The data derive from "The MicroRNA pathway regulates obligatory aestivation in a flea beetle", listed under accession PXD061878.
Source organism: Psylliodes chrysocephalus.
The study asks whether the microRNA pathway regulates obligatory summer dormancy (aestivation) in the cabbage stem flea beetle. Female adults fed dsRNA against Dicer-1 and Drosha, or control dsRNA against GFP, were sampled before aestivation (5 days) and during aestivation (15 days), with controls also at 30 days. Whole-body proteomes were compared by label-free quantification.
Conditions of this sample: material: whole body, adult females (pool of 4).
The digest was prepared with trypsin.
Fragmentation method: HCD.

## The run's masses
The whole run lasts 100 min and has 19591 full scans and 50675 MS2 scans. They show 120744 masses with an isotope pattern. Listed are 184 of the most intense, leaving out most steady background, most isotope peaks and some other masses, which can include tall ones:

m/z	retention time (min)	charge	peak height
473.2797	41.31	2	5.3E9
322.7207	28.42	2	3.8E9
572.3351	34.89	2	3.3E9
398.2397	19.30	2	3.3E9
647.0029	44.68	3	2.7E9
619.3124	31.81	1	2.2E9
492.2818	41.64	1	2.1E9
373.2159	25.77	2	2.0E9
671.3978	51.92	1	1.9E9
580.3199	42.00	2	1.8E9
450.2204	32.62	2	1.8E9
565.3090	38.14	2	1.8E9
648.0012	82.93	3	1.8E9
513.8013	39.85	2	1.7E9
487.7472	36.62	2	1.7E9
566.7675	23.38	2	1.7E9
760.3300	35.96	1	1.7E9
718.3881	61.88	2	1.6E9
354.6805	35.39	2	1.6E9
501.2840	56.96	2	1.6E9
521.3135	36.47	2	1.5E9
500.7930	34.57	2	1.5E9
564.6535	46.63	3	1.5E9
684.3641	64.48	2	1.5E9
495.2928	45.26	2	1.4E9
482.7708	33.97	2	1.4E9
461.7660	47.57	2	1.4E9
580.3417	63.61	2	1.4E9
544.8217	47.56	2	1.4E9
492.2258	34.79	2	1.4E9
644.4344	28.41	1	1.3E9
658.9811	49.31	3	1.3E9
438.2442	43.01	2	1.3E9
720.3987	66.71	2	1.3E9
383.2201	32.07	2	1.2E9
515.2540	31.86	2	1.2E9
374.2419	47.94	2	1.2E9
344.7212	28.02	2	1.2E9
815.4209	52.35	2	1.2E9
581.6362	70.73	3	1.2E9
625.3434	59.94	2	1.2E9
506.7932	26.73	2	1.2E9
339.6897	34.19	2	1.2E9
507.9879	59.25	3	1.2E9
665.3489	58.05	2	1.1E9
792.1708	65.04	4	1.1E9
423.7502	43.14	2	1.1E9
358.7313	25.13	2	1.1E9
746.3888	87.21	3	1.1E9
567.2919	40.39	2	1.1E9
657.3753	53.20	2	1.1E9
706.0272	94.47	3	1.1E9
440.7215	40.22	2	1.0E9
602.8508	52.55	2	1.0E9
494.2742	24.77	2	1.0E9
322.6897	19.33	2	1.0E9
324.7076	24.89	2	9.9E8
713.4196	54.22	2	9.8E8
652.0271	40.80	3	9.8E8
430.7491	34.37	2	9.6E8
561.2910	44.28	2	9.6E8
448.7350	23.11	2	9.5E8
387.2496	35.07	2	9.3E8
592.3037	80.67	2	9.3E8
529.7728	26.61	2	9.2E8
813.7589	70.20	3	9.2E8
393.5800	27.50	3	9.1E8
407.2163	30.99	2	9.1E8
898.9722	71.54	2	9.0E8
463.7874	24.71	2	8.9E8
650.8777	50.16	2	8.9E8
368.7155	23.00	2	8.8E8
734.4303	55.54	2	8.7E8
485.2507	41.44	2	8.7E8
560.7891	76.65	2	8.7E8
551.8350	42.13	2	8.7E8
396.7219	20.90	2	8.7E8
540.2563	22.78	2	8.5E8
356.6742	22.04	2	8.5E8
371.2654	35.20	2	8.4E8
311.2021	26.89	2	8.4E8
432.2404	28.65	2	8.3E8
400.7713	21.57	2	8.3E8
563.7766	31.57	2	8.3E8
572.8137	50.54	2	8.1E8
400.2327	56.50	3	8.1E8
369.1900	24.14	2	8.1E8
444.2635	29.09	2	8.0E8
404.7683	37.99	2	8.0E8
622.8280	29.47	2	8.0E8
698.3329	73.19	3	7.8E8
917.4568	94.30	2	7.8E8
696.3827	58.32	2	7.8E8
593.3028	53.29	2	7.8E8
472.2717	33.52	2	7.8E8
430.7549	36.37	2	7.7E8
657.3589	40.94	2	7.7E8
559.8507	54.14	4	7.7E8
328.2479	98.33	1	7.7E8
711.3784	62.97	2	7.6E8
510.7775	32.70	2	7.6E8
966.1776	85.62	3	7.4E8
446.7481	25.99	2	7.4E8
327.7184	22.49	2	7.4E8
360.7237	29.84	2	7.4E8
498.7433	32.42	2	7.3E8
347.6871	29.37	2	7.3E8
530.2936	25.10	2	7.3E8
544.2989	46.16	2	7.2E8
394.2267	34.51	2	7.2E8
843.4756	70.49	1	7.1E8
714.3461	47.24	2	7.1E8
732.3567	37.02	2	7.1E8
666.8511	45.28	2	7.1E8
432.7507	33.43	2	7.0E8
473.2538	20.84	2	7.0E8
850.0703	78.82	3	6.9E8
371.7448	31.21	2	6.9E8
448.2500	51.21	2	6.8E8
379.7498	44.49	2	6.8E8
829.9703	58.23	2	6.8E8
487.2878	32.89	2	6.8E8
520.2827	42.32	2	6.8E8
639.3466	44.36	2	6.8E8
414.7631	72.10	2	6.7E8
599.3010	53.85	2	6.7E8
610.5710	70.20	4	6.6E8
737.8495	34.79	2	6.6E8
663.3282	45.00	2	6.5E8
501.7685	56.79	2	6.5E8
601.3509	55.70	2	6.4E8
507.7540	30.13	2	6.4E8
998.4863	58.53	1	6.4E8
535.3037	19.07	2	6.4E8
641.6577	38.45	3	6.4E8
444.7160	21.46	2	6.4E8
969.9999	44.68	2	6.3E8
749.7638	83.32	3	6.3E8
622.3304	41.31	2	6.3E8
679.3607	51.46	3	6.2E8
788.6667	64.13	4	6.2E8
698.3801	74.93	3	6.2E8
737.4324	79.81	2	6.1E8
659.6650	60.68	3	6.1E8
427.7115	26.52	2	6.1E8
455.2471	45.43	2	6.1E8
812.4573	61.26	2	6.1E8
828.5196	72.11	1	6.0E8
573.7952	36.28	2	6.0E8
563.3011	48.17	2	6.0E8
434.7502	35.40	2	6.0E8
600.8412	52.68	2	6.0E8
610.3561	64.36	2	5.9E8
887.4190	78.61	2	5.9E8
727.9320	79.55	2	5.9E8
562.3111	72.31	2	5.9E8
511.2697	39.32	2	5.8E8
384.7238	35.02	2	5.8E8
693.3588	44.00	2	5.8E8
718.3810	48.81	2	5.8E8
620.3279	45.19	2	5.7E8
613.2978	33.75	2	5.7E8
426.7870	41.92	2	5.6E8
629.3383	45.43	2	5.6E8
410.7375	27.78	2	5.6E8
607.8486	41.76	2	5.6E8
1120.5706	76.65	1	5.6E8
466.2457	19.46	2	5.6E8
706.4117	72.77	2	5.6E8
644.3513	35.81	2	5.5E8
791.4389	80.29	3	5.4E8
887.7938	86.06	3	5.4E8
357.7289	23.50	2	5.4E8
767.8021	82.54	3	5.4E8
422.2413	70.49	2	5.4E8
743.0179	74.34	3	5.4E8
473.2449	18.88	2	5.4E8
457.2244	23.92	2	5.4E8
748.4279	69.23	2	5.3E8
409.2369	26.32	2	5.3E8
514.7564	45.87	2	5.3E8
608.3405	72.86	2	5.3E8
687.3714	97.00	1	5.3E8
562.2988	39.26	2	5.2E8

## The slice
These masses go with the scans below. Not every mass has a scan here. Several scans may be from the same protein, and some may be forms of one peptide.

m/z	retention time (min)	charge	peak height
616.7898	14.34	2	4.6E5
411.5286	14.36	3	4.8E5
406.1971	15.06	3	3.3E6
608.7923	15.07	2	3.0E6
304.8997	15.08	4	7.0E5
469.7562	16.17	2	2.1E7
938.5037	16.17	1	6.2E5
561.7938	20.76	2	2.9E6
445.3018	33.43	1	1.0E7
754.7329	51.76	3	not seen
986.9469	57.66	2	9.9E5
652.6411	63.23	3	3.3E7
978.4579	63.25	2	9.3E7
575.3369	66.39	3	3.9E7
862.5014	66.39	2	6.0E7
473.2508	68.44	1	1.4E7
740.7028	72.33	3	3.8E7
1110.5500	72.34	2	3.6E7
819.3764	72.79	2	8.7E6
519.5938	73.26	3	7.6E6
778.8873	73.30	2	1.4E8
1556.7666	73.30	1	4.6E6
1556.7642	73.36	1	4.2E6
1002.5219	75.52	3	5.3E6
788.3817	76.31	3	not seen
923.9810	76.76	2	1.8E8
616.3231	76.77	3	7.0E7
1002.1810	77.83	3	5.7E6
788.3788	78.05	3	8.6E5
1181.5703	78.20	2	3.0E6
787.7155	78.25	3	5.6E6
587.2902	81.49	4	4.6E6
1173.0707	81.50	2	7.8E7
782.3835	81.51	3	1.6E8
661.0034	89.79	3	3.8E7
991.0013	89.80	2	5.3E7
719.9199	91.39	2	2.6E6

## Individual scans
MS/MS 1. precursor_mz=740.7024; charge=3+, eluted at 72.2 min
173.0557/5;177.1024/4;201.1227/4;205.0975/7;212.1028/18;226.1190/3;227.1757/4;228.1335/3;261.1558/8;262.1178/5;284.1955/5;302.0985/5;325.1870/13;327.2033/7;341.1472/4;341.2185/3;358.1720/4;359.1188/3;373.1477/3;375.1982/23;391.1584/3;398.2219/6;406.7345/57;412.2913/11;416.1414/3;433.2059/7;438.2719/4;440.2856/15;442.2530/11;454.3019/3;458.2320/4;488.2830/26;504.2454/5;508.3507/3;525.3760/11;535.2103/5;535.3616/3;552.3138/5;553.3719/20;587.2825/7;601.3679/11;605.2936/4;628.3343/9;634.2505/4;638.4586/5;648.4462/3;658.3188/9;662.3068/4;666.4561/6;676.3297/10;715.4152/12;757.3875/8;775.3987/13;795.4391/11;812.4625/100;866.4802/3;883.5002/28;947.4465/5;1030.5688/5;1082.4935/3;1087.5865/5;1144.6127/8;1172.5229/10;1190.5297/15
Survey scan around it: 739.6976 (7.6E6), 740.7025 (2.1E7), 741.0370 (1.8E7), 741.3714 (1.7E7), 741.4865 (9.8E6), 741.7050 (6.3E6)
Ranking:
1. FGLDATAVGDEGGFAPNILNNK [99%]
Peak assignments:
m/z 812.4625: y7+
m/z 406.7345: y7++
m/z 883.5002: y8+
m/z 488.2830: y4+
m/z 375.1982: y3+
m/z 212.1028: internal PN
m/z 1190.5297: b13+
m/z 325.1870: internal PNI
m/z 775.3987: b8+
m/z 715.4152: y6+
m/z 601.3679: y5+
m/z 442.2530: y8++
m/z 795.4391: y7-NH3+
m/z 676.3297: b7+
m/z 1172.5229: b13-H2O+
m/z 658.3188: b7-H2O+
m/z 1144.6127: y11+
m/z 757.3875: b8-H2O+
m/z 261.1558: y2+
m/z 433.2059: b4+
m/z 587.2825: b6-H2O+
m/z 205.0975: b2+
m/z 398.2219: y7-NH3++
m/z 1030.5688: y9+
m/z 302.0985: internal GDE
m/z 947.4465: b10+
m/z 262.1178: internal GGF
m/z 504.2454: b5+
m/z 173.0557: internal GD
m/z 1087.5865: y10+
m/z 552.3138: internal PNILN
m/z 605.2936: b6+
m/z 358.1720: y3-NH3+
m/z 438.2719: internal PNIL
m/z 177.1024: a2+
m/z 227.1757: internal IL
m/z 228.1335: internal NI
m/z 341.2185: internal NIL
m/z 359.1188: internal GDEG
m/z 391.1584: internal EGGF
m/z 866.4802: y8-NH3+

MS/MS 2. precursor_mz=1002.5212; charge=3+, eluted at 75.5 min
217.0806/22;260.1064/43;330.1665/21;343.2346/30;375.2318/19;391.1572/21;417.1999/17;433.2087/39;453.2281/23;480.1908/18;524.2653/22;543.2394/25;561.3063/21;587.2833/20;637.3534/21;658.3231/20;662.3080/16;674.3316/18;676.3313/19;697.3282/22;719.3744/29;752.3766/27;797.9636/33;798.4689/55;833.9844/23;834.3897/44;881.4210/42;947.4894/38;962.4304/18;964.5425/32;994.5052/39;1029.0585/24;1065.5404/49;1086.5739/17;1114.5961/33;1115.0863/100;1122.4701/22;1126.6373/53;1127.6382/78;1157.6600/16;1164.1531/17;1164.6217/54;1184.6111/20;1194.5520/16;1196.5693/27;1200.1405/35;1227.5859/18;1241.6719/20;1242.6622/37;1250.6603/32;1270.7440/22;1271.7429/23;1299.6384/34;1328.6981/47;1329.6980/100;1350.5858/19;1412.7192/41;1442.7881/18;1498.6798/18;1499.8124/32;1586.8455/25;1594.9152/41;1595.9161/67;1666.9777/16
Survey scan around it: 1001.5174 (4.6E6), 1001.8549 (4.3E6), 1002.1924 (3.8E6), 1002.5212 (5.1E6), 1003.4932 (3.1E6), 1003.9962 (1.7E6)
Ranking:
1. FGLDATAVGDEGGFAPN[Deamidated]ILNNKEGLELIK at M+2 [85%]
2. something else [15%]
Peak assignments:
m/z 1115.0863: y21++
m/z 1595.9161: y14+
m/z 798.4689: y14++
m/z 1164.6217: y22++
m/z 433.2087: b4+
m/z 1200.1405: y23++
m/z 964.5425: y18++
m/z 1250.6603: y24++
m/z 1029.0585: y19++
m/z 1271.7429: y11+ isotope
m/z 833.9844: y15++
m/z 1270.7440: y11+
m/z 587.2833: b6-H2O+
m/z 658.3231: b7-H2O+
m/z 1241.6719: y24-H2O++
m/z 676.3313: b7+
m/z 1086.5739: y20++
m/z 1157.6600: y10+
m/z 1666.9777: y15+

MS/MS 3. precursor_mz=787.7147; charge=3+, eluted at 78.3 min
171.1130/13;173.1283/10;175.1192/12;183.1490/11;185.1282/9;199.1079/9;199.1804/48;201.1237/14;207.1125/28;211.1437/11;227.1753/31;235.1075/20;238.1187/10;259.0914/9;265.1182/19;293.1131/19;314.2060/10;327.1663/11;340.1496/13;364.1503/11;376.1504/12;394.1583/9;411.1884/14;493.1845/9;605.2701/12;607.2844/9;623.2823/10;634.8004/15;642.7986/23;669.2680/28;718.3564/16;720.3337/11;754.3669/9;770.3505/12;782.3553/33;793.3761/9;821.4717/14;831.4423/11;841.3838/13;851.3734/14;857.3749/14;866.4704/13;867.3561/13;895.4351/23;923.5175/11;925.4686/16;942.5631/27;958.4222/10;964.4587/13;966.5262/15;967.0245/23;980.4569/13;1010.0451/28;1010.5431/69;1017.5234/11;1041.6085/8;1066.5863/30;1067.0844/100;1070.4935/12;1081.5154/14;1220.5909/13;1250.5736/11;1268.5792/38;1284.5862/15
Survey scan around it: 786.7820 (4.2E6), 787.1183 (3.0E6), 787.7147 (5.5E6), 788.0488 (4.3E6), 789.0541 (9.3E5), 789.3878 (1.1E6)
Ranking:
1. LAMQEFMILPTGATSFTEAM[Oxidation]R [75%]
2. LAMQEFM[Oxidation]ILPTGATSFTEAMR [10%]
Localization is not certain.
Peak assignments (first sequence):
m/z 642.7986: y12++
m/z 1284.5862: y12+
m/z 851.3734: b7+
m/z 857.3749: y7+
m/z 1220.5909: y12-CH4SO+
m/z 964.4587: b8+
m/z 175.1192: y1+
m/z 605.2701: y5-H2O+
m/z 770.3505: y6+
m/z 720.3337: b6+
m/z 623.2823: y5+
m/z 958.4222: y8+
m/z 185.1282: b2+

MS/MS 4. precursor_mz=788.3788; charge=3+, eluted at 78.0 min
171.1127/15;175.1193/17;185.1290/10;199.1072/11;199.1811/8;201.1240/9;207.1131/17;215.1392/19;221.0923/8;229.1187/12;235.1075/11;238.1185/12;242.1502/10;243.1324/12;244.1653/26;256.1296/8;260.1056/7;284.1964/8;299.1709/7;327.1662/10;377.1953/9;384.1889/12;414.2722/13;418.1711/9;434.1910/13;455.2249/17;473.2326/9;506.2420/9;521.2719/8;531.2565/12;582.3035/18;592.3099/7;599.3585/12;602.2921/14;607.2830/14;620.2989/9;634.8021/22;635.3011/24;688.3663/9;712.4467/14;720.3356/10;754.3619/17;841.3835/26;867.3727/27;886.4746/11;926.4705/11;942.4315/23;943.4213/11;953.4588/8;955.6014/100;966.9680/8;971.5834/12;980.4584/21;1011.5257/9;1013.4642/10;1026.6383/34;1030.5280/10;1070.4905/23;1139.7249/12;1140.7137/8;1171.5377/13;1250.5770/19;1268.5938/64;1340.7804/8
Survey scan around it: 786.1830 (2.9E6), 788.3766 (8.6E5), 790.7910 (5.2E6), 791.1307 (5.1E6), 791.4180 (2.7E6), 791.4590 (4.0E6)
Ranking:
1. LAMQEFM[Oxidation]ILPTGATSFTEAMR at M+2 [85%]
2. something else [15%]
Peak assignments:
m/z 1268.5938: y12+
m/z 867.3727: b7+
m/z 841.3835: y7+
m/z 635.3011: y12++ isotope
m/z 1070.4905: y10+
m/z 942.4315: y8+
m/z 634.8021: y12++
m/z 980.4584: b8+
m/z 1250.5770: y12-H2O+
m/z 175.1193: y1+
m/z 754.3619: y6+
m/z 607.2830: y5+
m/z 1171.5377: y11+
m/z 238.1185: internal PTG-H2O
m/z 327.1662: internal PTGA
m/z 185.1290: b2+
m/z 1013.4642: y9+
m/z 720.3356: b6+
m/z 377.1953: y3+
m/z 506.2420: y4+
m/z 256.1296: internal PTG

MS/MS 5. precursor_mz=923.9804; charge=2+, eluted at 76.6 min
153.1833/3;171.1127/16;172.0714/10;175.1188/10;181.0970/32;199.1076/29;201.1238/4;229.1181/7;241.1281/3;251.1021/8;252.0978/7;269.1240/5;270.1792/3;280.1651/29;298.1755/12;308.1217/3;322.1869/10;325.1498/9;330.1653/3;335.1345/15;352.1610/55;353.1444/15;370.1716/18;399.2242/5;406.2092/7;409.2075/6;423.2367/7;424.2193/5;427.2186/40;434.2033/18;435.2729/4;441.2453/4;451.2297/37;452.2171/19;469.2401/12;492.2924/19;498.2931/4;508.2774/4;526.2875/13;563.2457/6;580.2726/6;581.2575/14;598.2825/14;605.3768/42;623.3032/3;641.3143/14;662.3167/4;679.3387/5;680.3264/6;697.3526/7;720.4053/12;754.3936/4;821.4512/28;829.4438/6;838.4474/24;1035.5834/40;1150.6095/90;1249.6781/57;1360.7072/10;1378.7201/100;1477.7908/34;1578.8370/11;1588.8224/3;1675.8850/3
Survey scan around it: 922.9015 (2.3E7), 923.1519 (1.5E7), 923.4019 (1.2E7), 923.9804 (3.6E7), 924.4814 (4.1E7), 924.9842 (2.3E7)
Ranking:
1. GNPTVEVDLTTDLGLFR [99%]
Peak assignments:
m/z 1378.7201: y12+
m/z 1150.6095: y10+
m/z 1249.6781: y11+
m/z 352.1610: b4-H2O+
m/z 605.3768: y5+
m/z 1035.5834: y9+
m/z 427.2186: internal PTVE
m/z 451.2297: b5-H2O+
m/z 1477.7908: y13+
m/z 181.0970: internal PT-H2O
m/z 280.1651: internal PTV-H2O
m/z 199.1076: internal PT
m/z 821.4512: y7+
m/z 838.4474: y15++
m/z 452.2171: b5-NH3+
m/z 492.2924: y4+
m/z 370.1716: b4+
m/z 171.1127: internal LG
m/z 353.1444: b4-NH3+
m/z 641.3143: internal PTVEVD
m/z 581.2575: b6-NH3+
m/z 598.2825: b6+
m/z 526.2875: internal PTVEV
m/z 298.1755: internal PTV
m/z 469.2401: b5+
m/z 720.4053: y6+
m/z 1578.8370: y14+
m/z 175.1188: y1+
m/z 1360.7072: y12-H2O+
m/z 172.0714: b2+
m/z 322.1869: y2+
m/z 229.1181: internal VE
m/z 697.3526: b7+
m/z 252.0978: b3-NH3+
m/z 829.4438: y15-H2O++
m/z 580.2726: b6-H2O+
m/z 680.3264: b7-NH3+
m/z 269.1240: b3+
m/z 399.2242: internal DLGL
m/z 679.3387: b7-H2O+
m/z 435.2729: y3+
m/z 201.1238: internal TV
m/z 441.2453: a5+
m/z 1675.8850: y15+
m/z 241.1281: a3+
m/z 330.1653: internal TVE

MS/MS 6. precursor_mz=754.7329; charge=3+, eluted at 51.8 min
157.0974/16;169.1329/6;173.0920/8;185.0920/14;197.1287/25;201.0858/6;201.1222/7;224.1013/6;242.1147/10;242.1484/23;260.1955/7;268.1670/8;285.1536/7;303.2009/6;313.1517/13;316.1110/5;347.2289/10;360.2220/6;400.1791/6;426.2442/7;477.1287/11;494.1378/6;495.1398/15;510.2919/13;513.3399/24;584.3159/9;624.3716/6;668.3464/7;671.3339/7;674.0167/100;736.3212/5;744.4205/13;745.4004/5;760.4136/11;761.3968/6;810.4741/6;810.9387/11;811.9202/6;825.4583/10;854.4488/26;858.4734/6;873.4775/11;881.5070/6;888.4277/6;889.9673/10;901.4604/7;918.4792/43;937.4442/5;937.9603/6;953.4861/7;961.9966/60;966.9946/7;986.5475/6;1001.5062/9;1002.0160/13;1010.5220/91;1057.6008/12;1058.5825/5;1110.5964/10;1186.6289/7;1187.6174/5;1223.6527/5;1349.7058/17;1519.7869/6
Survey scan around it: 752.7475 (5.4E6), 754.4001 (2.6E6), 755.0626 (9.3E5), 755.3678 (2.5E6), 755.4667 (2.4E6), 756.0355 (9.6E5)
Ranking:
1. AAVPSGASTGIYEALELRDNVK at M+1 [99%]
Peak assignments:
m/z 674.0167: y19+++
m/z 1010.5220: y19++
m/z 961.9966: y18++
m/z 918.4792: y17++
m/z 854.4488: y15++
m/z 197.1287: internal VP
m/z 242.1484: b3+
m/z 1349.7058: y11+
m/z 157.0974: internal PS-CO
m/z 185.0920: internal PS
m/z 313.1517: internal PSGA
m/z 1002.0160: y19-NH3++
m/z 1057.6008: y9+
m/z 810.9387: y14++
m/z 760.4136: y13++
m/z 873.4775: y7+
m/z 242.1147: internal PSG
m/z 889.9673: y16++
m/z 1001.5062: y19-H2O++
m/z 268.1670: internal AVP
m/z 173.0920: internal EA-CO
m/z 953.4861: y18-NH3++
m/z 1186.6289: y10+
m/z 986.5475: y8+
m/z 201.0858: internal EA
m/z 400.1791: internal PSGAS
m/z 169.1329: internal VP-CO
m/z 360.2220: y3+
m/z 224.1013: internal PSG-H2O
m/z 1519.7869: y13+

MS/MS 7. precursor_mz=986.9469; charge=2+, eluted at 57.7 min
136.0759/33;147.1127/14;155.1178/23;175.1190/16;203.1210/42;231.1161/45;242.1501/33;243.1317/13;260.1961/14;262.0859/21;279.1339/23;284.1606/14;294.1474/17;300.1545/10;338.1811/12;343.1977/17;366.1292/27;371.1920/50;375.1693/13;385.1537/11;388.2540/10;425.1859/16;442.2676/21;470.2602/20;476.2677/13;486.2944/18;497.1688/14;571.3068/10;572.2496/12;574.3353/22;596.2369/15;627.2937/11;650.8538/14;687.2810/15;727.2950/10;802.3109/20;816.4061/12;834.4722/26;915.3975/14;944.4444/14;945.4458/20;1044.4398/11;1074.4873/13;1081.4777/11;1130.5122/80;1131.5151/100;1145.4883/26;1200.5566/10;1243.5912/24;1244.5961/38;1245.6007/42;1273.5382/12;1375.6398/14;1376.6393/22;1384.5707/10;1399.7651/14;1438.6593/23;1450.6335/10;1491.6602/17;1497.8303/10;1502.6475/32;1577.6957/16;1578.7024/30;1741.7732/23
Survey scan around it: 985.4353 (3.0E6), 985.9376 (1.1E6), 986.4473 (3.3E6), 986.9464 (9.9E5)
Ranking:
1. AGLEVTQQTEIDDFMM[Oxidation]K at M+1 [75%]
2. AGLEVTQ[Deamidated]QTEIDDFMM[Oxidation]K [10%]
3. something else [15%]
Either deamidation, or the instrument picked a heavier isotope.
Peak assignments (first sequence):
m/z 371.1920: b4+
m/z 242.1501: b3+
m/z 1502.6475: y12+
m/z 1145.4883: y9+
m/z 442.2676: a5+
m/z 470.2602: b5+
m/z 802.3109: y6+
m/z 343.1977: a4+
m/z 294.1474: y2+
m/z 425.1859: y3+
m/z 687.2810: y5+
m/z 147.1127: y1+
m/z 915.3975: y7+
m/z 1273.5382: y10+
m/z 572.2496: y4+
m/z 1044.4398: y8+
m/z 571.3068: b6+
m/z 300.1545: internal GLE
m/z 1384.5707: y11-NH3+

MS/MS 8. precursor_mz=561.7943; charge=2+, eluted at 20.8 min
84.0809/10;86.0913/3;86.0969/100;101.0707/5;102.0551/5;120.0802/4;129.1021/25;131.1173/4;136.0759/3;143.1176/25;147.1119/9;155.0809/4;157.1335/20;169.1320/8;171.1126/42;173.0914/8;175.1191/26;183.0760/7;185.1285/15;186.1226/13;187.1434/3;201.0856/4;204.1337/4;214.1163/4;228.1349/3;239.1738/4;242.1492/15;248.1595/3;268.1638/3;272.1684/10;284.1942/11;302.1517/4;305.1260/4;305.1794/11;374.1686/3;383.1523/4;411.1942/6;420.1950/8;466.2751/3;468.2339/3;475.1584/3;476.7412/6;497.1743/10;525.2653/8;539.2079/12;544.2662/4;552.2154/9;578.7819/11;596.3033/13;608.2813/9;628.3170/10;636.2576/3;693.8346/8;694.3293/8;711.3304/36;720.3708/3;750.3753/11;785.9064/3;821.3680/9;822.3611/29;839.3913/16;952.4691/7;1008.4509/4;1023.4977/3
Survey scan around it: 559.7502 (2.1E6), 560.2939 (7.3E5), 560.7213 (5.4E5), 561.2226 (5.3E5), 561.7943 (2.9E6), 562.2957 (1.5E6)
Ranking:
1. VAIQN[Deamidated]AGYTGK [99%]
Peak assignments:
m/z 86.0969: L/I immonium
m/z 171.1126: b2+
m/z 711.3304: y7+
m/z 822.3611: y8-NH3+
m/z 129.1021: y1-H2O+
m/z 143.1176: a2+
m/z 157.1335: internal AI-CO
m/z 839.3913: y8+
m/z 185.1285: internal AI
m/z 242.1492: internal IQ
m/z 596.3033: y6+
m/z 186.1226: y2-H2O+
m/z 284.1942: b3+
m/z 305.1794: y3+
m/z 84.0809: K-NH3 immonium
m/z 147.1119: y1+
m/z 821.3680: y8-H2O+
m/z 420.1950: y8++
m/z 525.2653: y5+
m/z 952.4691: y9+
m/z 476.7412: y9++
m/z 411.1942: y8-H2O++
m/z 101.0707: Q immonium
m/z 204.1337: y2+
m/z 468.2339: y9-NH3++
m/z 136.0759: Y immonium
m/z 1023.4977: y10+

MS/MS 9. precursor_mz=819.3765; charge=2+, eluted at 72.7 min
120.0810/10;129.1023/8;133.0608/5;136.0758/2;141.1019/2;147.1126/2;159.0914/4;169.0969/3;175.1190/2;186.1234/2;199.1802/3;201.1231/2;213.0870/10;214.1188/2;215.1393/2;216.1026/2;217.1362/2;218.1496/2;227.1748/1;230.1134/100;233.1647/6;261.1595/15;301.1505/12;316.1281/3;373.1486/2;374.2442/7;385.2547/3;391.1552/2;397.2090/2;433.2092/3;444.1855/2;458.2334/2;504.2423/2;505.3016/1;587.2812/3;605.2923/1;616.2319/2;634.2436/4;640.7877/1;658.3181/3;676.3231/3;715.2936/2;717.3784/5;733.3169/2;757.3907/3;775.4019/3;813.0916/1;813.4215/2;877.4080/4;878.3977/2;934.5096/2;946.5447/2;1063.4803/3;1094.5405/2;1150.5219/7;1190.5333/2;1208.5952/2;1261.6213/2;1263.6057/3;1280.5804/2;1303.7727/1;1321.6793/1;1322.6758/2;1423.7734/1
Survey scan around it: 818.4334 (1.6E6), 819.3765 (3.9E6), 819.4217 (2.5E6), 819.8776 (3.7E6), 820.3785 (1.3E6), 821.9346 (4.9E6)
Against scan 1, this peptide measures about 582.35 Da lighter. Shared peaks include scan 1's b4+, b5+, b6+, b7+, b8+ and b13+. Shifted by that mass: scan 1's y7+ to 230.1134 (y2+ here), y8+ to 301.1505 (y3+ here).
Ranking:
1. FGLDATAVGDEGGFAPN [98%]
Peak assignments:
m/z 230.1134: y2+
m/z 301.1505: y3+
m/z 120.0810: F immonium
m/z 213.0870: y2-NH3+
m/z 133.0608: y1+
m/z 775.4019: b8+
m/z 658.3181: b7-H2O+
m/z 169.0969: internal AP
m/z 757.3907: b8-H2O+
m/z 433.2092: b4+
m/z 676.3231: b7+
m/z 587.2812: b6-H2O+
m/z 141.1019: internal AP-CO
m/z 1190.5333: b13+
m/z 504.2423: b5+
m/z 605.2923: b6+

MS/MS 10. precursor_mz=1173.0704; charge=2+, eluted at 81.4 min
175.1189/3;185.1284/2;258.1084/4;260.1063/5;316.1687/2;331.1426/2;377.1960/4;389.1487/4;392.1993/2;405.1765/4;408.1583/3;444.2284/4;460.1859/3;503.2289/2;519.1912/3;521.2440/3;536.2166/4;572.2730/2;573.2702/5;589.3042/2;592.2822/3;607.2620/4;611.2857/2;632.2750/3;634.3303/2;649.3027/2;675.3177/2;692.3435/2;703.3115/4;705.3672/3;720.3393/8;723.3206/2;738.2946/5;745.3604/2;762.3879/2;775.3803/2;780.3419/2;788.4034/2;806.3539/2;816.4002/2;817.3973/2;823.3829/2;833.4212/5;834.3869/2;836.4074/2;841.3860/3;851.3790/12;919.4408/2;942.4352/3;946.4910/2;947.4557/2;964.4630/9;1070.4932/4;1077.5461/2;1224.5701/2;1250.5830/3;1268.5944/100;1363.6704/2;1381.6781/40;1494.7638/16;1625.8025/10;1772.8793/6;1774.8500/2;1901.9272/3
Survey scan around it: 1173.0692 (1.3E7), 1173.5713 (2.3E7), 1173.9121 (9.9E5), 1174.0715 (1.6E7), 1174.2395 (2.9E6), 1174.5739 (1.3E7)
Ranking:
1. LAMQEFMILPTGATSFTEAMR [99%]
Peak assignments:
m/z 1268.5944: y12+
m/z 1381.6781: y13+
m/z 1494.7638: y14+
m/z 851.3790: b7+
m/z 1625.8025: y15+
m/z 964.4630: b8+
m/z 720.3393: b6+
m/z 1772.8793: y16+
m/z 573.2702: b5+
m/z 260.1063: internal MQ
m/z 405.1765: internal QEF
m/z 258.1084: internal QE
m/z 703.3115: b6-NH3+
m/z 377.1960: y3+
m/z 389.1487: internal MQE
m/z 1070.4932: y10+
m/z 444.2284: b4+
m/z 536.2166: internal MQEF
m/z 460.1859: internal AMQE
m/z 1250.5830: y12-H2O+
m/z 942.4352: y8+
m/z 521.2440: internal EFMI
m/z 408.1583: internal EFM
m/z 841.3860: y7+
m/z 175.1189: y1+
m/z 1901.9272: y17+
m/z 1077.5461: b9+
m/z 331.1426: internal AMQ
m/z 316.1687: b3+
m/z 823.3829: y7-H2O+
m/z 392.1993: internal FMI
m/z 1363.6704: y13-H2O+
m/z 692.3435: a6+
m/z 185.1284: b2+

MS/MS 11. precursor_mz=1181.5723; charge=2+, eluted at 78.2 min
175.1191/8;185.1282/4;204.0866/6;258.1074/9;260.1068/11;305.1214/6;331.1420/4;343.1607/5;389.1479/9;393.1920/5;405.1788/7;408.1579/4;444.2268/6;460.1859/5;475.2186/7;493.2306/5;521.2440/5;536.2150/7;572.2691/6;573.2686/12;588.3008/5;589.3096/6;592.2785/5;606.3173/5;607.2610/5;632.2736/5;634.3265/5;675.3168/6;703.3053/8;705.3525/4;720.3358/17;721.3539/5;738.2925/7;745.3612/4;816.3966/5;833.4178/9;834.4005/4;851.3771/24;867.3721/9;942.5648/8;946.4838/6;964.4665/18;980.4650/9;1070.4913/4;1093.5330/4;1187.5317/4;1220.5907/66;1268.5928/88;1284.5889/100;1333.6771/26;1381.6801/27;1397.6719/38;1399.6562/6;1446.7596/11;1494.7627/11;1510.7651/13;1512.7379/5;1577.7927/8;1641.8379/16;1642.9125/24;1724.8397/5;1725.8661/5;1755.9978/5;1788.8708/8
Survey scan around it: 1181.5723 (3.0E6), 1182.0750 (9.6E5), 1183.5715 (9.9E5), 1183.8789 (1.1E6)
Ranking:
1. LAMQEFMILPTGATSFTEAM[Oxidation]R at M+1 [98%]
Peak assignments:
m/z 1284.5889: y12+
m/z 1220.5907: y12-CH4SO+
m/z 1397.6719: y13+
m/z 1333.6771: y13-CH4SO+
m/z 851.3771: b7+
m/z 964.4665: b8+
m/z 720.3358: b6+
m/z 1510.7651: y14+
m/z 573.2686: b5+
m/z 1446.7596: y14-CH4SO+
m/z 389.1479: internal MQE
m/z 703.3053: b6-NH3+
m/z 175.1191: y1+
m/z 1577.7927: y15-CH4SO+
m/z 1788.8708: y16+
m/z 405.1788: internal QEF
m/z 536.2150: internal MQEF
m/z 444.2268: b4+
m/z 460.1859: internal AMQE
m/z 393.1920: y3+
m/z 521.2440: internal EFMI
m/z 331.1420: internal AMQ
m/z 408.1579: internal EFM
m/z 185.1282: b2+
m/z 1187.5317: y11+

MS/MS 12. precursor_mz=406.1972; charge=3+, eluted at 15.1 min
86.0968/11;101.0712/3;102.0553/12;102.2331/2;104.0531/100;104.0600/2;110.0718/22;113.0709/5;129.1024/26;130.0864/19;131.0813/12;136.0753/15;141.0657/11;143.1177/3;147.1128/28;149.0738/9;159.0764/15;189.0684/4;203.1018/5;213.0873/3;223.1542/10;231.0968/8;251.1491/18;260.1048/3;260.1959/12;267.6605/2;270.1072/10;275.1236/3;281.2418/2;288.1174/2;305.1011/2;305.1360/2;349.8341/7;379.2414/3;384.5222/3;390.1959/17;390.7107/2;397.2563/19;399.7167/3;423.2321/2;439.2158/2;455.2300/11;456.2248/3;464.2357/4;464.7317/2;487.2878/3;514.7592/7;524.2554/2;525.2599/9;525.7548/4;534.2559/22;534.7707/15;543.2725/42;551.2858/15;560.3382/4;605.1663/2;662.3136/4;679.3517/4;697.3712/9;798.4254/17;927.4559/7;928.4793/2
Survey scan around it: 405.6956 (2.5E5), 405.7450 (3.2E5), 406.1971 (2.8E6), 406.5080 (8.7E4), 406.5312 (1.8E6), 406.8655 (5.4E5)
Ranking:
1. MGTETYHHLK [99%]
Peak assignments:
m/z 104.0531: M immonium
m/z 543.2725: y9++
m/z 147.1128: y1+
m/z 129.1024: y1-H2O+
m/z 110.0718: H immonium
m/z 397.2563: y3+
m/z 130.0864: y1-NH3+
m/z 251.1491: internal HL
m/z 798.4254: y6+
m/z 159.0764: internal GT
m/z 136.0753: Y immonium
m/z 131.0813: internal GT-CO
m/z 260.1959: y2+
m/z 102.0553: E immonium
m/z 455.2300: y7-H2O++
m/z 86.0968: L/I immonium
m/z 141.0657: internal GT-H2O
m/z 270.1072: internal GTE-H2O
m/z 223.1542: internal HL-CO
m/z 697.3712: y5+
m/z 231.0968: internal TE
m/z 927.4559: y7+
m/z 514.7592: y8++
m/z 203.1018: internal TE-CO
m/z 464.2357: y7++
m/z 189.0684: b2+
m/z 275.1236: internal HH
m/z 399.7167: y6++
m/z 379.2414: y3-H2O+
m/z 213.0873: internal TE-H2O
m/z 288.1174: internal GTE
m/z 390.7107: y6-H2O++
m/z 267.6605: y4++

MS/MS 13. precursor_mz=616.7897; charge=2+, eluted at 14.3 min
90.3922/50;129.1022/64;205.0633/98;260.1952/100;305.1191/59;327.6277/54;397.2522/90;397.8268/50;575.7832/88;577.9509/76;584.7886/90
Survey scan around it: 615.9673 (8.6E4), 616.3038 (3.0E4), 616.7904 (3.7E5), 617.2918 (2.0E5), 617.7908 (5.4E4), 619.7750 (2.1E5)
Relative to scan 12, this peptide measures about 16.00 Da heavier. The peaks in common include that scan's y2+ and y3+. Shifted by that mass: scan 12's b2+ to 205.0633.
Ranking:
1. M[Oxidation]GTETYHHLK [90%]
Peak assignments:
m/z 260.1952: y2+
m/z 205.0633: b2+
m/z 584.7886: prec-CH4SO++
m/z 397.2522: y3+
m/z 129.1022: y1-H2O+

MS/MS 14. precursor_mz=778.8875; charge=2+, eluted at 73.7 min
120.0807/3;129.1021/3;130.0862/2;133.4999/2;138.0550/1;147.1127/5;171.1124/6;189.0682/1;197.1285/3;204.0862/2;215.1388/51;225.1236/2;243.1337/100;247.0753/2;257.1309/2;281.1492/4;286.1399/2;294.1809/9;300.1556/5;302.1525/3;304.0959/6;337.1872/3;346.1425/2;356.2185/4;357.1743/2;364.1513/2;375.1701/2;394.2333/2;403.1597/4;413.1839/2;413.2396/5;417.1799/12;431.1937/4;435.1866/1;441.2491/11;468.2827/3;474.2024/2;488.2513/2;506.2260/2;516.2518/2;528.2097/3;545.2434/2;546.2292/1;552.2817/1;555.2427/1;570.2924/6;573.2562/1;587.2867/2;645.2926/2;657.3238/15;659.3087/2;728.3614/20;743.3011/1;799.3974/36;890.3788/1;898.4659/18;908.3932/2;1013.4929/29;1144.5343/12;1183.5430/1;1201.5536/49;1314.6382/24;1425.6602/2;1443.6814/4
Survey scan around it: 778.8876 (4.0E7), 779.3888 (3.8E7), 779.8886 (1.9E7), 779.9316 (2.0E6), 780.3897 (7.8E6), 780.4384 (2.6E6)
Ranking:
1. IEIGMDVAASEFFK [99%]
Peak assignments:
m/z 243.1337: b2+
m/z 215.1388: a2+
m/z 1201.5536: y11+
m/z 799.3974: y7+
m/z 1013.4929: y9+
m/z 1314.6382: y12+
m/z 728.3614: y6+
m/z 898.4659: y8+
m/z 657.3238: y5+
m/z 1144.5343: y10+
m/z 417.1799: internal IGMD
m/z 441.2491: y3+
m/z 294.1809: y2+
m/z 304.0959: internal GMD
m/z 570.2924: y4+
m/z 171.1124: internal IG
m/z 413.2396: b4+
m/z 300.1556: internal EIG
m/z 147.1127: y1+
m/z 356.2185: b3+
m/z 431.1937: internal EIGM
m/z 1443.6814: y13+
m/z 120.0807: F immonium
m/z 129.1021: y1-H2O+
m/z 302.1525: internal IGM
m/z 247.0753: internal MD
m/z 364.1513: internal SEF
m/z 286.1399: internal DVA
m/z 1425.6602: y13-H2O+
m/z 659.3087: b6+
m/z 130.0862: y1-NH3+
m/z 225.1236: b2-H2O+
m/z 357.1743: internal DVAA
m/z 346.1425: internal MDV
m/z 189.0682: internal GM
m/z 552.2817: y4-H2O+
m/z 435.1866: internal ASEF
m/z 1183.5430: y11-H2O+

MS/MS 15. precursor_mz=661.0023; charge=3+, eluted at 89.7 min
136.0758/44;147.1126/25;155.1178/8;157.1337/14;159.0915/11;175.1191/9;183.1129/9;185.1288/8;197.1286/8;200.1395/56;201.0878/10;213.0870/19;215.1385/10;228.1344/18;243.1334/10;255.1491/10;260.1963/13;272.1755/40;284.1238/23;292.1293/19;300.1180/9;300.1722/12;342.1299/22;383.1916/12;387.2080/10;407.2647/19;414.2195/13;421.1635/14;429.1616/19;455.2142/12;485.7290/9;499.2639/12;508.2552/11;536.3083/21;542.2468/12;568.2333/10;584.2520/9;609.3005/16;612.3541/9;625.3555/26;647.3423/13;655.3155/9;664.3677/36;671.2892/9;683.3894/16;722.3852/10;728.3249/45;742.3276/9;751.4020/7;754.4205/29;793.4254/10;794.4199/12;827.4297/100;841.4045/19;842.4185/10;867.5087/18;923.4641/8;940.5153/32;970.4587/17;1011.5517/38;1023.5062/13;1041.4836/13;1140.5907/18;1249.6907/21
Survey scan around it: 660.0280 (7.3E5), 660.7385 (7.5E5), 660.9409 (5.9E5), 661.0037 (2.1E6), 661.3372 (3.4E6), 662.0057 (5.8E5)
Ranking:
1. WISPDELEALYQEFIK [99%]
Peak assignments:
m/z 827.4297: y6+
m/z 728.3249: b6+
m/z 136.0758: Y immonium
m/z 272.1755: a2+
m/z 1011.5517: y8+
m/z 664.3677: y5+
m/z 940.5153: y7+
m/z 147.1126: y1+
m/z 342.1299: internal PDE
m/z 536.3083: y4+
m/z 429.1616: internal SPDE
m/z 841.4045: b7+
m/z 407.2647: y3+
m/z 292.1293: internal YQ
m/z 213.0870: internal PD
m/z 1140.5907: y9+
m/z 970.4587: b8+
m/z 157.1337: internal AL-CO
m/z 1041.4836: b9+
m/z 260.1963: y2+
m/z 647.3423: y5-NH3+
m/z 414.2195: y6++
m/z 455.2142: internal PDEL
m/z 300.1722: b2+
m/z 159.0915: W immonium
m/z 201.0878: internal EA
m/z 243.1334: internal EL
m/z 387.2080: b3+
m/z 215.1385: internal EL-CO
m/z 584.2520: internal PDELE
m/z 300.1180: internal SPD
m/z 185.1288: internal AL

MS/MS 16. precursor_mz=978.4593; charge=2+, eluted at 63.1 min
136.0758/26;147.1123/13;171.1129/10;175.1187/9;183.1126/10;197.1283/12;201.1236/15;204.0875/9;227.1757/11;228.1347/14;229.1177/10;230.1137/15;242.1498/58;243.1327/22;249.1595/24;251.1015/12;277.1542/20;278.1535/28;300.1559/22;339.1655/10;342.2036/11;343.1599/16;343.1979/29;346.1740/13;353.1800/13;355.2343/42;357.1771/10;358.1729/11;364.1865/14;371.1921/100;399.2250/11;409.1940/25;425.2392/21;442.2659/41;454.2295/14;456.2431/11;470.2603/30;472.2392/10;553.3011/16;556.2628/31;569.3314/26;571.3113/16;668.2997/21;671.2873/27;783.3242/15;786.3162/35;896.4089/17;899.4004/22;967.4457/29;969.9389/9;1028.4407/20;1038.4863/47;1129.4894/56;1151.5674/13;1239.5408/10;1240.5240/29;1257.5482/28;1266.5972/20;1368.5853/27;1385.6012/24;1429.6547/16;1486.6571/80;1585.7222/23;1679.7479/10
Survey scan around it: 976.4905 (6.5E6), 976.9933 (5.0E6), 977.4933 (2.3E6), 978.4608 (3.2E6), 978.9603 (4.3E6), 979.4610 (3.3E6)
Ranking:
1. AGLEVTQQTEIDDFMMK [99%]
Peak assignments:
m/z 371.1921: b4+
m/z 1486.6571: y12+
m/z 242.1498: b3+
m/z 1129.4894: y9+
m/z 442.2659: a5+
m/z 786.3162: y6+
m/z 556.2628: y4+
m/z 470.2603: b5+
m/z 343.1979: a4+
m/z 1240.5240: y10-NH3+
m/z 1257.5482: y10+
m/z 278.1535: y2+
m/z 1368.5853: y11-NH3+
m/z 671.2873: y5+
m/z 409.1940: y3+
m/z 1385.6012: y11+
m/z 1585.7222: y13+
m/z 300.1559: internal GLE
m/z 243.1327: internal LE
m/z 899.4004: y7+
m/z 1028.4407: y8+
m/z 571.3113: b6+
m/z 553.3011: b6-H2O+
m/z 230.1137: internal TQ
m/z 201.1236: internal VT
m/z 353.1800: b4-H2O+
m/z 147.1123: y1+
m/z 342.2036: internal LEV
m/z 399.2250: internal GLEV
m/z 358.1729: internal TQQ
m/z 229.1177: internal EV
m/z 183.1126: internal VT-H2O
m/z 171.1129: internal GL
m/z 1239.5408: y10-H2O+
m/z 472.2392: internal QTEI
m/z 969.9389: prec-NH3++

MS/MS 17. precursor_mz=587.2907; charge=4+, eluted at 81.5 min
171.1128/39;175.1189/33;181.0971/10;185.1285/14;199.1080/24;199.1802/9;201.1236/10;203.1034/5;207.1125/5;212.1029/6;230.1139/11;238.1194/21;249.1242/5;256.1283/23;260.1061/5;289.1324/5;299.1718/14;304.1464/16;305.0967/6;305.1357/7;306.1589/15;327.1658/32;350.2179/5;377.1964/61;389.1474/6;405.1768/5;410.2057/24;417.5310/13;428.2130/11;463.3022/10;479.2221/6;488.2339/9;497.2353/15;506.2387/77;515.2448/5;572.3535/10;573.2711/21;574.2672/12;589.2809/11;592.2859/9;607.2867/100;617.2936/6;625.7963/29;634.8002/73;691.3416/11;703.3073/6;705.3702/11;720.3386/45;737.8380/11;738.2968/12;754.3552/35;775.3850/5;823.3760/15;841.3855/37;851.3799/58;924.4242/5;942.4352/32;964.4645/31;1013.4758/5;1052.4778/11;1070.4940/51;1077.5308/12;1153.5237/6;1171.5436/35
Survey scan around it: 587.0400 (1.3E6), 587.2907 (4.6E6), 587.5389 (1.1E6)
Ranking:
1. LAMQEFMILPTGATSFTEAMR at M+1 [99%]
Peak assignments:
m/z 607.2867: y5+
m/z 506.2387: y4+
m/z 634.8002: y12++
m/z 377.1964: y3+
m/z 851.3799: b7+
m/z 1070.4940: y10+
m/z 720.3386: b6+
m/z 171.1128: internal PT-CO
m/z 841.3855: y7+
m/z 754.3552: y6+
m/z 1171.5436: y11+
m/z 175.1189: y1+
m/z 942.4352: y8+
m/z 327.1658: internal PTGA
m/z 964.4645: b8+
m/z 625.7963: y12-H2O++
m/z 199.1080: internal PT
m/z 256.1283: internal PTG
m/z 573.2711: b5+
m/z 238.1194: internal PTG-H2O
m/z 304.1464: y5++
m/z 823.3760: y7-H2O+
m/z 306.1589: y2+
m/z 185.1285: b2+
m/z 230.1139: internal TGA
m/z 1052.4778: y10-H2O+
m/z 428.2130: internal PTGAT
m/z 691.3416: y13++
m/z 589.2809: y5-H2O+
m/z 181.0971: internal PT-H2O
m/z 488.2339: y4-H2O+
m/z 703.3073: b6-NH3+
m/z 389.1474: internal MQE
m/z 1153.5237: y11-H2O+
m/z 212.1029: internal TGA-H2O
m/z 405.1768: internal QEF
m/z 924.4242: y8-H2O+
m/z 260.1061: internal MQ
m/z 249.1242: internal FT
m/z 289.1324: y2-NH3+
m/z 1013.4758: y9+
m/z 515.2448: internal PTGATS

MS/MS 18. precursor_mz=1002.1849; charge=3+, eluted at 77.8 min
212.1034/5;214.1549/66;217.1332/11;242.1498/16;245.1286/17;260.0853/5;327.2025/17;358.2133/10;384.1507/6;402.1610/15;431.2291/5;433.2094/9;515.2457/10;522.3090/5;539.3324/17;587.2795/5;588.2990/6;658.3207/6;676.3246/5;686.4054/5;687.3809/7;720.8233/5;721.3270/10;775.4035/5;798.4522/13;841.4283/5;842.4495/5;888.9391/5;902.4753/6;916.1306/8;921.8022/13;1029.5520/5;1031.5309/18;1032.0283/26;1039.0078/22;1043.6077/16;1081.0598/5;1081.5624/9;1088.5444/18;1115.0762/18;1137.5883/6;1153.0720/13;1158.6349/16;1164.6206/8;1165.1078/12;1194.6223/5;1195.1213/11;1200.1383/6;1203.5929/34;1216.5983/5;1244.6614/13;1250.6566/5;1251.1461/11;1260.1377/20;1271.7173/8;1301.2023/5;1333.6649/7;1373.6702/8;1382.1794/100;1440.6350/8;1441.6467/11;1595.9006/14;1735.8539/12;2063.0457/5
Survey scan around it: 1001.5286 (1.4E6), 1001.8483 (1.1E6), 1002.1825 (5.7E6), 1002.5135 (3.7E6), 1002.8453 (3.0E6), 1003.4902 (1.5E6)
Ranking:
1. FGLDATAVGDEGGFAPNILN[Deamidated]NKEGLELIK at M+1 [80%]
2. something else [20%]
Peak assignments:
m/z 1115.0762: y21++
m/z 1043.6077: y9+
m/z 1158.6349: y10+
m/z 1595.9006: y14+
m/z 798.4522: y14++
m/z 433.2094: b4+
m/z 1271.7173: y11+
m/z 1164.6206: y22++
m/z 1200.1383: y23++
m/z 658.3207: b7-H2O+
m/z 522.3090: y9++
m/z 676.3246: b7+
m/z 775.4035: b8+
m/z 1250.6566: y24++
m/z 587.2795: b6-H2O+

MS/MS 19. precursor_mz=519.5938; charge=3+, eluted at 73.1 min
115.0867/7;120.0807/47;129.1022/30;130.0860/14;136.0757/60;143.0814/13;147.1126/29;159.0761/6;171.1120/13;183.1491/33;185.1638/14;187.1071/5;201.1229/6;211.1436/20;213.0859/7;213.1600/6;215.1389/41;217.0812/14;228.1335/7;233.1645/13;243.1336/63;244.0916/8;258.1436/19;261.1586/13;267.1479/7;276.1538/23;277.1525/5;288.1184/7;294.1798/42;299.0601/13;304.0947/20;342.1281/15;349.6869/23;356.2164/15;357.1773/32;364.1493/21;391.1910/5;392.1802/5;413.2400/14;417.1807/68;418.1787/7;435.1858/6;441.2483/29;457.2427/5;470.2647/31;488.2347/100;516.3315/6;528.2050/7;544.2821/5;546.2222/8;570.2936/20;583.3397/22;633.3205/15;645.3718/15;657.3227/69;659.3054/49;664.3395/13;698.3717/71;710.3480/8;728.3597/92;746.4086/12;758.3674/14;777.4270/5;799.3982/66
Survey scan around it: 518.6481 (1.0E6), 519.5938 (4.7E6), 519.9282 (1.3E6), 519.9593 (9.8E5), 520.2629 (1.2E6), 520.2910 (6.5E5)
The same neutral mass as scan 14, at another charge. Shared peaks include that scan's b6+, y1+, y2+, y3+, y4+, y5+, y6+ and y7+.
Ranking:
1. IEIGMDVAASEFFK [99%]
Peak assignments:
m/z 728.3597: y6+
m/z 657.3227: y5+
m/z 417.1807: internal IGMD
m/z 799.3982: y7+
m/z 243.1336: b2+
m/z 659.3054: b6+
m/z 120.0807: F immonium
m/z 294.1798: y2+
m/z 215.1389: a2+
m/z 357.1773: internal DVAA
m/z 129.1022: y1-H2O+
m/z 147.1126: y1+
m/z 441.2483: y3+
m/z 364.1493: internal SEF
m/z 570.2936: y4+
m/z 304.0947: internal GMD
m/z 356.2164: b3+
m/z 413.2400: b4+
m/z 130.0860: y1-NH3+
m/z 217.0812: internal SE
m/z 758.3674: b7+
m/z 143.0814: internal AA
m/z 171.1120: internal IG
m/z 710.3480: y6-H2O+
m/z 288.1184: internal ASE
m/z 115.0867: internal AA-CO
m/z 435.1858: internal ASEF
m/z 159.0761: internal AS
m/z 391.1910: y7-H2O++
m/z 277.1525: y2-NH3+
m/z 544.2821: b5+

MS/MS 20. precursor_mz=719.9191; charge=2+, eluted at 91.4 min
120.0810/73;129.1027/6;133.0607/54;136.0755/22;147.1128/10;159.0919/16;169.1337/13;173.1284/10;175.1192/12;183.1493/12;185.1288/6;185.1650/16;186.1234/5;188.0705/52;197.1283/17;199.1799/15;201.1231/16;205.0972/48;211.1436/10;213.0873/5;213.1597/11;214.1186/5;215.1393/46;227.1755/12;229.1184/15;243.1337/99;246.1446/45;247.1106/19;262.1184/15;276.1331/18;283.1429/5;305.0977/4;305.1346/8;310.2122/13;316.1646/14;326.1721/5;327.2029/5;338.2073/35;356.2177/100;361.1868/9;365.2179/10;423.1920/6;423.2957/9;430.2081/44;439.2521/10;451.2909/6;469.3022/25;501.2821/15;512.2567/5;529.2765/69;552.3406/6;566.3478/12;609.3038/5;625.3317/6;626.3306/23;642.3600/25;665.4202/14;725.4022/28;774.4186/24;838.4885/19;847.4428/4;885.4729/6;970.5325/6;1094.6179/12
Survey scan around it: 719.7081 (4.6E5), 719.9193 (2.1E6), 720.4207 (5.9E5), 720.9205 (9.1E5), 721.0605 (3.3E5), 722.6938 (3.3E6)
Ranking:
1. EIILPVPAFNVIN [99%]
Peak assignments:
m/z 356.2177: b3+
m/z 243.1337: b2+
m/z 120.0810: F immonium
m/z 529.2765: internal PAFNV
m/z 133.0607: y1+
m/z 215.1393: a2+
m/z 246.1446: y2+
m/z 430.2081: internal PAFN
m/z 338.2073: b3-H2O+
m/z 642.3600: internal PAFNVI
m/z 469.3022: b4+
m/z 774.4186: y7+
m/z 626.3306: internal PVPAFN
m/z 197.1283: internal PV
m/z 185.1650: internal VI-CO
m/z 199.1799: internal II-CO
m/z 262.1184: internal FN
m/z 229.1184: y2-NH3+
m/z 665.4202: b6+
m/z 316.1646: internal PAF
m/z 169.1337: internal PV-CO
m/z 310.2122: internal LPV
m/z 566.3478: b5+
m/z 1094.6179: b10+
m/z 227.1755: internal II
m/z 183.1493: internal LP-CO
m/z 213.1597: internal VI
m/z 365.2179: internal PVPA
m/z 211.1436: internal LP
m/z 361.1868: internal FNV
m/z 423.2957: internal ILPV
m/z 451.2909: b4-H2O+
m/z 970.5325: y9+
m/z 327.2029: y3-H2O+
m/z 186.1234: internal NV-CO
m/z 214.1186: internal NV

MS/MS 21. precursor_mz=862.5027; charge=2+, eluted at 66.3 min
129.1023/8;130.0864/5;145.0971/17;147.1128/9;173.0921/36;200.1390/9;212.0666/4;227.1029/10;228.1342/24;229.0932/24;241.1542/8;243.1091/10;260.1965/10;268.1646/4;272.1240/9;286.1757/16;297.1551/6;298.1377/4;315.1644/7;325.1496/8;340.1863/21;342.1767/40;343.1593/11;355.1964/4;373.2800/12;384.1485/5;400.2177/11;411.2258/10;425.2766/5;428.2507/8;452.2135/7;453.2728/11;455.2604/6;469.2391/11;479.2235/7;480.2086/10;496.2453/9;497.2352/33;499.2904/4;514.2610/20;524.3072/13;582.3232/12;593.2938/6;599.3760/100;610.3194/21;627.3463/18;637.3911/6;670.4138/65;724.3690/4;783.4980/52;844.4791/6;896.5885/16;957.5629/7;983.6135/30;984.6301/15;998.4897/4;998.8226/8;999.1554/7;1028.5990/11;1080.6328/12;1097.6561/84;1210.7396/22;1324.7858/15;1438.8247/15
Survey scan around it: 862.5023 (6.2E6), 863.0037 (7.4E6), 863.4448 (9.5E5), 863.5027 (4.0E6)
Ranking:
1. TAINNINSIIAPELIK [99%]
Peak assignments:
m/z 599.3760: y5+
m/z 1097.6561: y10+
m/z 670.4138: y6+
m/z 783.4980: y7+
m/z 342.1767: internal INN
m/z 173.0921: b2+
m/z 497.2352: b5-NH3+
m/z 983.6135: y9+
m/z 228.1342: internal IN
m/z 229.0932: internal NN
m/z 1210.7396: y11+
m/z 610.3194: b6-NH3+
m/z 340.1863: internal PEL
m/z 514.2610: b5+
m/z 627.3463: b6+
m/z 145.0971: a2+
m/z 896.5885: y8+
m/z 286.1757: b3+
m/z 1438.8247: y13+
m/z 1324.7858: y12+
m/z 1080.6328: y10-NH3+
m/z 373.2800: y3+
m/z 400.2177: b4+
m/z 453.2728: internal PELI
m/z 411.2258: internal IAPE
m/z 260.1965: y2+
m/z 227.1029: internal PE
m/z 147.1128: y1+
m/z 200.1390: internal IN-CO
m/z 129.1023: y1-H2O+
m/z 428.2507: internal INSI
m/z 315.1644: internal INS
m/z 455.2604: internal INNI
m/z 297.1551: internal INS-H2O
m/z 130.0864: y1-NH3+
m/z 298.1377: internal APE
m/z 268.1646: b3-H2O+
m/z 724.3690: b7-NH3+

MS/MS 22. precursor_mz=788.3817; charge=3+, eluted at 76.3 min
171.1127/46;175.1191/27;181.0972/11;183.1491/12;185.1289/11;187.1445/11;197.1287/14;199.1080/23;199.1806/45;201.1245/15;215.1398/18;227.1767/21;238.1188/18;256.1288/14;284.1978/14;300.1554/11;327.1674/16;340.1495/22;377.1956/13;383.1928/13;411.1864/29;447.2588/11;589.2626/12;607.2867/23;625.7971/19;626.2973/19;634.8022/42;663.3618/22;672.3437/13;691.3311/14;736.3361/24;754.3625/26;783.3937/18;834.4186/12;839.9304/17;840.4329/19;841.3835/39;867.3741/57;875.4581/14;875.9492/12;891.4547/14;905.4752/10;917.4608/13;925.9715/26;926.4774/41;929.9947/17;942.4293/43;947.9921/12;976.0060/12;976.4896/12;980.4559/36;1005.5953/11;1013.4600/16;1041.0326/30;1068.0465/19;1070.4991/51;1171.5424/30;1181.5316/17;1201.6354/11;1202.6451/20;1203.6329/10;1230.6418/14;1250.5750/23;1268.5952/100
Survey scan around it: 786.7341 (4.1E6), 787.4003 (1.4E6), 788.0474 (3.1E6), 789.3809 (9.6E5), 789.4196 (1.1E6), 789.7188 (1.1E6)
Ranking:
1. LAM[Oxidation]QEFMILPTGATSFTEAMR at M+2 [98%]
Peak assignments:
m/z 1268.5952: y12+
m/z 867.3741: b7+
m/z 1070.4991: y10+
m/z 171.1127: internal PT-CO
m/z 199.1806: internal IL-CO
m/z 942.4293: y8+
m/z 634.8022: y12++
m/z 841.3835: y7+
m/z 980.4559: b8+
m/z 1171.5424: y11+
m/z 175.1191: y1+
m/z 754.3625: y6+
m/z 736.3361: b6+
m/z 199.1080: internal PT
m/z 1250.5750: y12-H2O+
m/z 607.2867: y5+
m/z 227.1767: internal IL
m/z 626.2973: y12-NH3++
m/z 625.7971: y12-H2O++
m/z 238.1188: internal PTG-H2O
m/z 327.1674: internal PTGA
m/z 1013.4600: y9+
m/z 256.1288: internal PTG
m/z 691.3311: y13++
m/z 377.1956: y3+
m/z 589.2626: b5+
m/z 181.0972: internal PT-H2O
m/z 185.1289: b2+

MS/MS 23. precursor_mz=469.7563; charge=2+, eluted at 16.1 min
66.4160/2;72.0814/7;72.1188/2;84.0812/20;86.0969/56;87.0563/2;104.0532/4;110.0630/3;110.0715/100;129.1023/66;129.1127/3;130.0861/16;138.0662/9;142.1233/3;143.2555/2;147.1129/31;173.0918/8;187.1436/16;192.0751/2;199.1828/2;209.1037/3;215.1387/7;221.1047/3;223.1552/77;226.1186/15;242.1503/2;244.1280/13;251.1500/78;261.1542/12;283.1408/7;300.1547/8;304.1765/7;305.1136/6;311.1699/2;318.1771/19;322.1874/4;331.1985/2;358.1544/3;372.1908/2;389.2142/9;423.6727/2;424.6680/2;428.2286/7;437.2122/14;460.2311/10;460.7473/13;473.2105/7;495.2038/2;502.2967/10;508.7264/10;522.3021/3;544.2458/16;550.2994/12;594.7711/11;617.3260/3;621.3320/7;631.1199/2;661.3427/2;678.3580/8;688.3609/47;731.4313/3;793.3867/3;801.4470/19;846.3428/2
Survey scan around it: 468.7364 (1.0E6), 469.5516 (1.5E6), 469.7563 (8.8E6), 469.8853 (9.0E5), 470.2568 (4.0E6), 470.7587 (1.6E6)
Ranking:
1. HLADLAGNK [99%]
Peak assignments:
m/z 110.0715: H immonium
m/z 251.1500: b2+
m/z 223.1552: a2+
m/z 129.1023: y1-H2O+
m/z 86.0969: L/I immonium
m/z 688.3609: y7+
m/z 147.1129: y1+
m/z 84.0812: K-NH3 immonium
m/z 801.4470: y8+
m/z 318.1771: y3+
m/z 130.0861: y1-NH3+
m/z 437.2122: b4+
m/z 460.7473: prec-H2O++
m/z 244.1280: y2-NH3+
m/z 550.2994: b5+
m/z 261.1542: y2+
m/z 502.2967: y5+
m/z 389.2142: y4+
m/z 678.3580: b7+
m/z 300.1547: internal LAD
m/z 621.3320: b6+
m/z 304.1765: b3-H2O+
m/z 322.1874: b3+
m/z 617.3260: y6+
m/z 522.3021: a5+
m/z 311.1699: b6++
m/z 242.1503: internal LAG
m/z 87.0563: N immonium
m/z 372.1908: y4-NH3+

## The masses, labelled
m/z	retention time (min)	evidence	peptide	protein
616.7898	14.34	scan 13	M[Oxidation]GTETYHHLK	Enolase (A0A9P0GK15)
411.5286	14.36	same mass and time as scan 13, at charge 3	M[Oxidation]GTETYHHLK	Enolase (A0A9P0GK15)
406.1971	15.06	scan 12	MGTETYHHLK	Enolase (A0A9P0GK15)
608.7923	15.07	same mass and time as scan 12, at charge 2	MGTETYHHLK	Enolase (A0A9P0GK15)
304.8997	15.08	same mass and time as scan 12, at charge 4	MGTETYHHLK	Enolase (A0A9P0GK15)
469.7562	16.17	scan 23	HLADLAGNK	Enolase (A0A9P0GK15)
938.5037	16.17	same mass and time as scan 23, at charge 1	HLADLAGNK	Enolase (A0A9P0GK15)
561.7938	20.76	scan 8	VAIQN[Deamidated]AGYTGK	Enolase (A0A9P0GK15)
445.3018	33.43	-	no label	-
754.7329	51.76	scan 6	AAVPSGASTGIYEALELRDNVK at M+1	Enolase (A0A9P0GK15)
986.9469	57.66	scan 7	AGLEVTQQTEIDDFMM[Oxidation]K at M+1 (uncertain)	Enolase (A0A9P0GK15)
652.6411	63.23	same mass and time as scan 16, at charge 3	AGLEVTQQTEIDDFMMK	Enolase (A0A9P0GK15)
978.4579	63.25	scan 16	AGLEVTQQTEIDDFMMK	Enolase (A0A9P0GK15)
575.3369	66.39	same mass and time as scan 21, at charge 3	TAINNINSIIAPELIK	Enolase (A0A9P0GK15)
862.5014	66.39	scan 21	TAINNINSIIAPELIK	Enolase (A0A9P0GK15)
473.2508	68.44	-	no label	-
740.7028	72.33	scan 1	FGLDATAVGDEGGFAPNILNNK	Enolase (A0A9P0GK15)
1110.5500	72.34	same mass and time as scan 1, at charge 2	FGLDATAVGDEGGFAPNILNNK	Enolase (A0A9P0GK15)
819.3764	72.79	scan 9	FGLDATAVGDEGGFAPN	Enolase (A0A9P0GK15)
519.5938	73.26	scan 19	IEIGMDVAASEFFK	Enolase (A0A9P0GK15)
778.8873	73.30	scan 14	IEIGMDVAASEFFK	Enolase (A0A9P0GK15)
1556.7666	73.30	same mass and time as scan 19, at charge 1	IEIGMDVAASEFFK	Enolase (A0A9P0GK15)
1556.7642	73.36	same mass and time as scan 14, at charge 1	IEIGMDVAASEFFK	Enolase (A0A9P0GK15)
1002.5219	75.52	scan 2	FGLDATAVGDEGGFAPN[Deamidated]ILNNKEGLELIK at M+2	Enolase (A0A9P0GK15)
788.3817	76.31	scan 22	LAM[Oxidation]QEFMILPTGATSFTEAMR at M+2	Enolase (A0A9P0GK15)
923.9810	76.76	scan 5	GNPTVEVDLTTDLGLFR	Enolase (A0A9P0GK15)
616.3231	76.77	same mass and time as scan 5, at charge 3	GNPTVEVDLTTDLGLFR	Enolase (A0A9P0GK15)
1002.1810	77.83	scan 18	FGLDATAVGDEGGFAPNILN[Deamidated]NKEGLELIK at M+1 (uncertain)	Enolase (A0A9P0GK15), if the peptide is right
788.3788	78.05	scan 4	LAMQEFM[Oxidation]ILPTGATSFTEAMR at M+2	Enolase (A0A9P0GK15)
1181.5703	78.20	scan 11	LAMQEFMILPTGATSFTEAM[Oxidation]R at M+1	Enolase (A0A9P0GK15)
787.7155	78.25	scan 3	LAMQEFMILPTGATSFTEAM[Oxidation]R (site uncertain)	Enolase (A0A9P0GK15)
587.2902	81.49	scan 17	LAMQEFMILPTGATSFTEAMR at M+1	Enolase (A0A9P0GK15)
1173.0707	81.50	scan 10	LAMQEFMILPTGATSFTEAMR	Enolase (A0A9P0GK15)
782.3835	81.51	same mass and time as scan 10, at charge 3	LAMQEFMILPTGATSFTEAMR	Enolase (A0A9P0GK15)
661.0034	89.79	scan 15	WISPDELEALYQEFIK	Enolase (A0A9P0GK15)
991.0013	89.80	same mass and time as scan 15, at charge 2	WISPDELEALYQEFIK	Enolase (A0A9P0GK15)
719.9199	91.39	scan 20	EIILPVPAFNVIN	Enolase (A0A9P0GK15)

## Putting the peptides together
- Scans 1, 2, 3, 4, 5, 6, 7, 8, 9, 10, 11, 12, 13, 14, 15, 16, 17, 19, 20, 21, 22 and 23: 14 peptides of Enolase (PSYICH_LOCUS12029, A0A9P0GK15). These scans cover residues 82-120, 130-162, 199-220, 229-259, 266-319 and 337-352 of its 499 residues. Scan 18 may belong here too.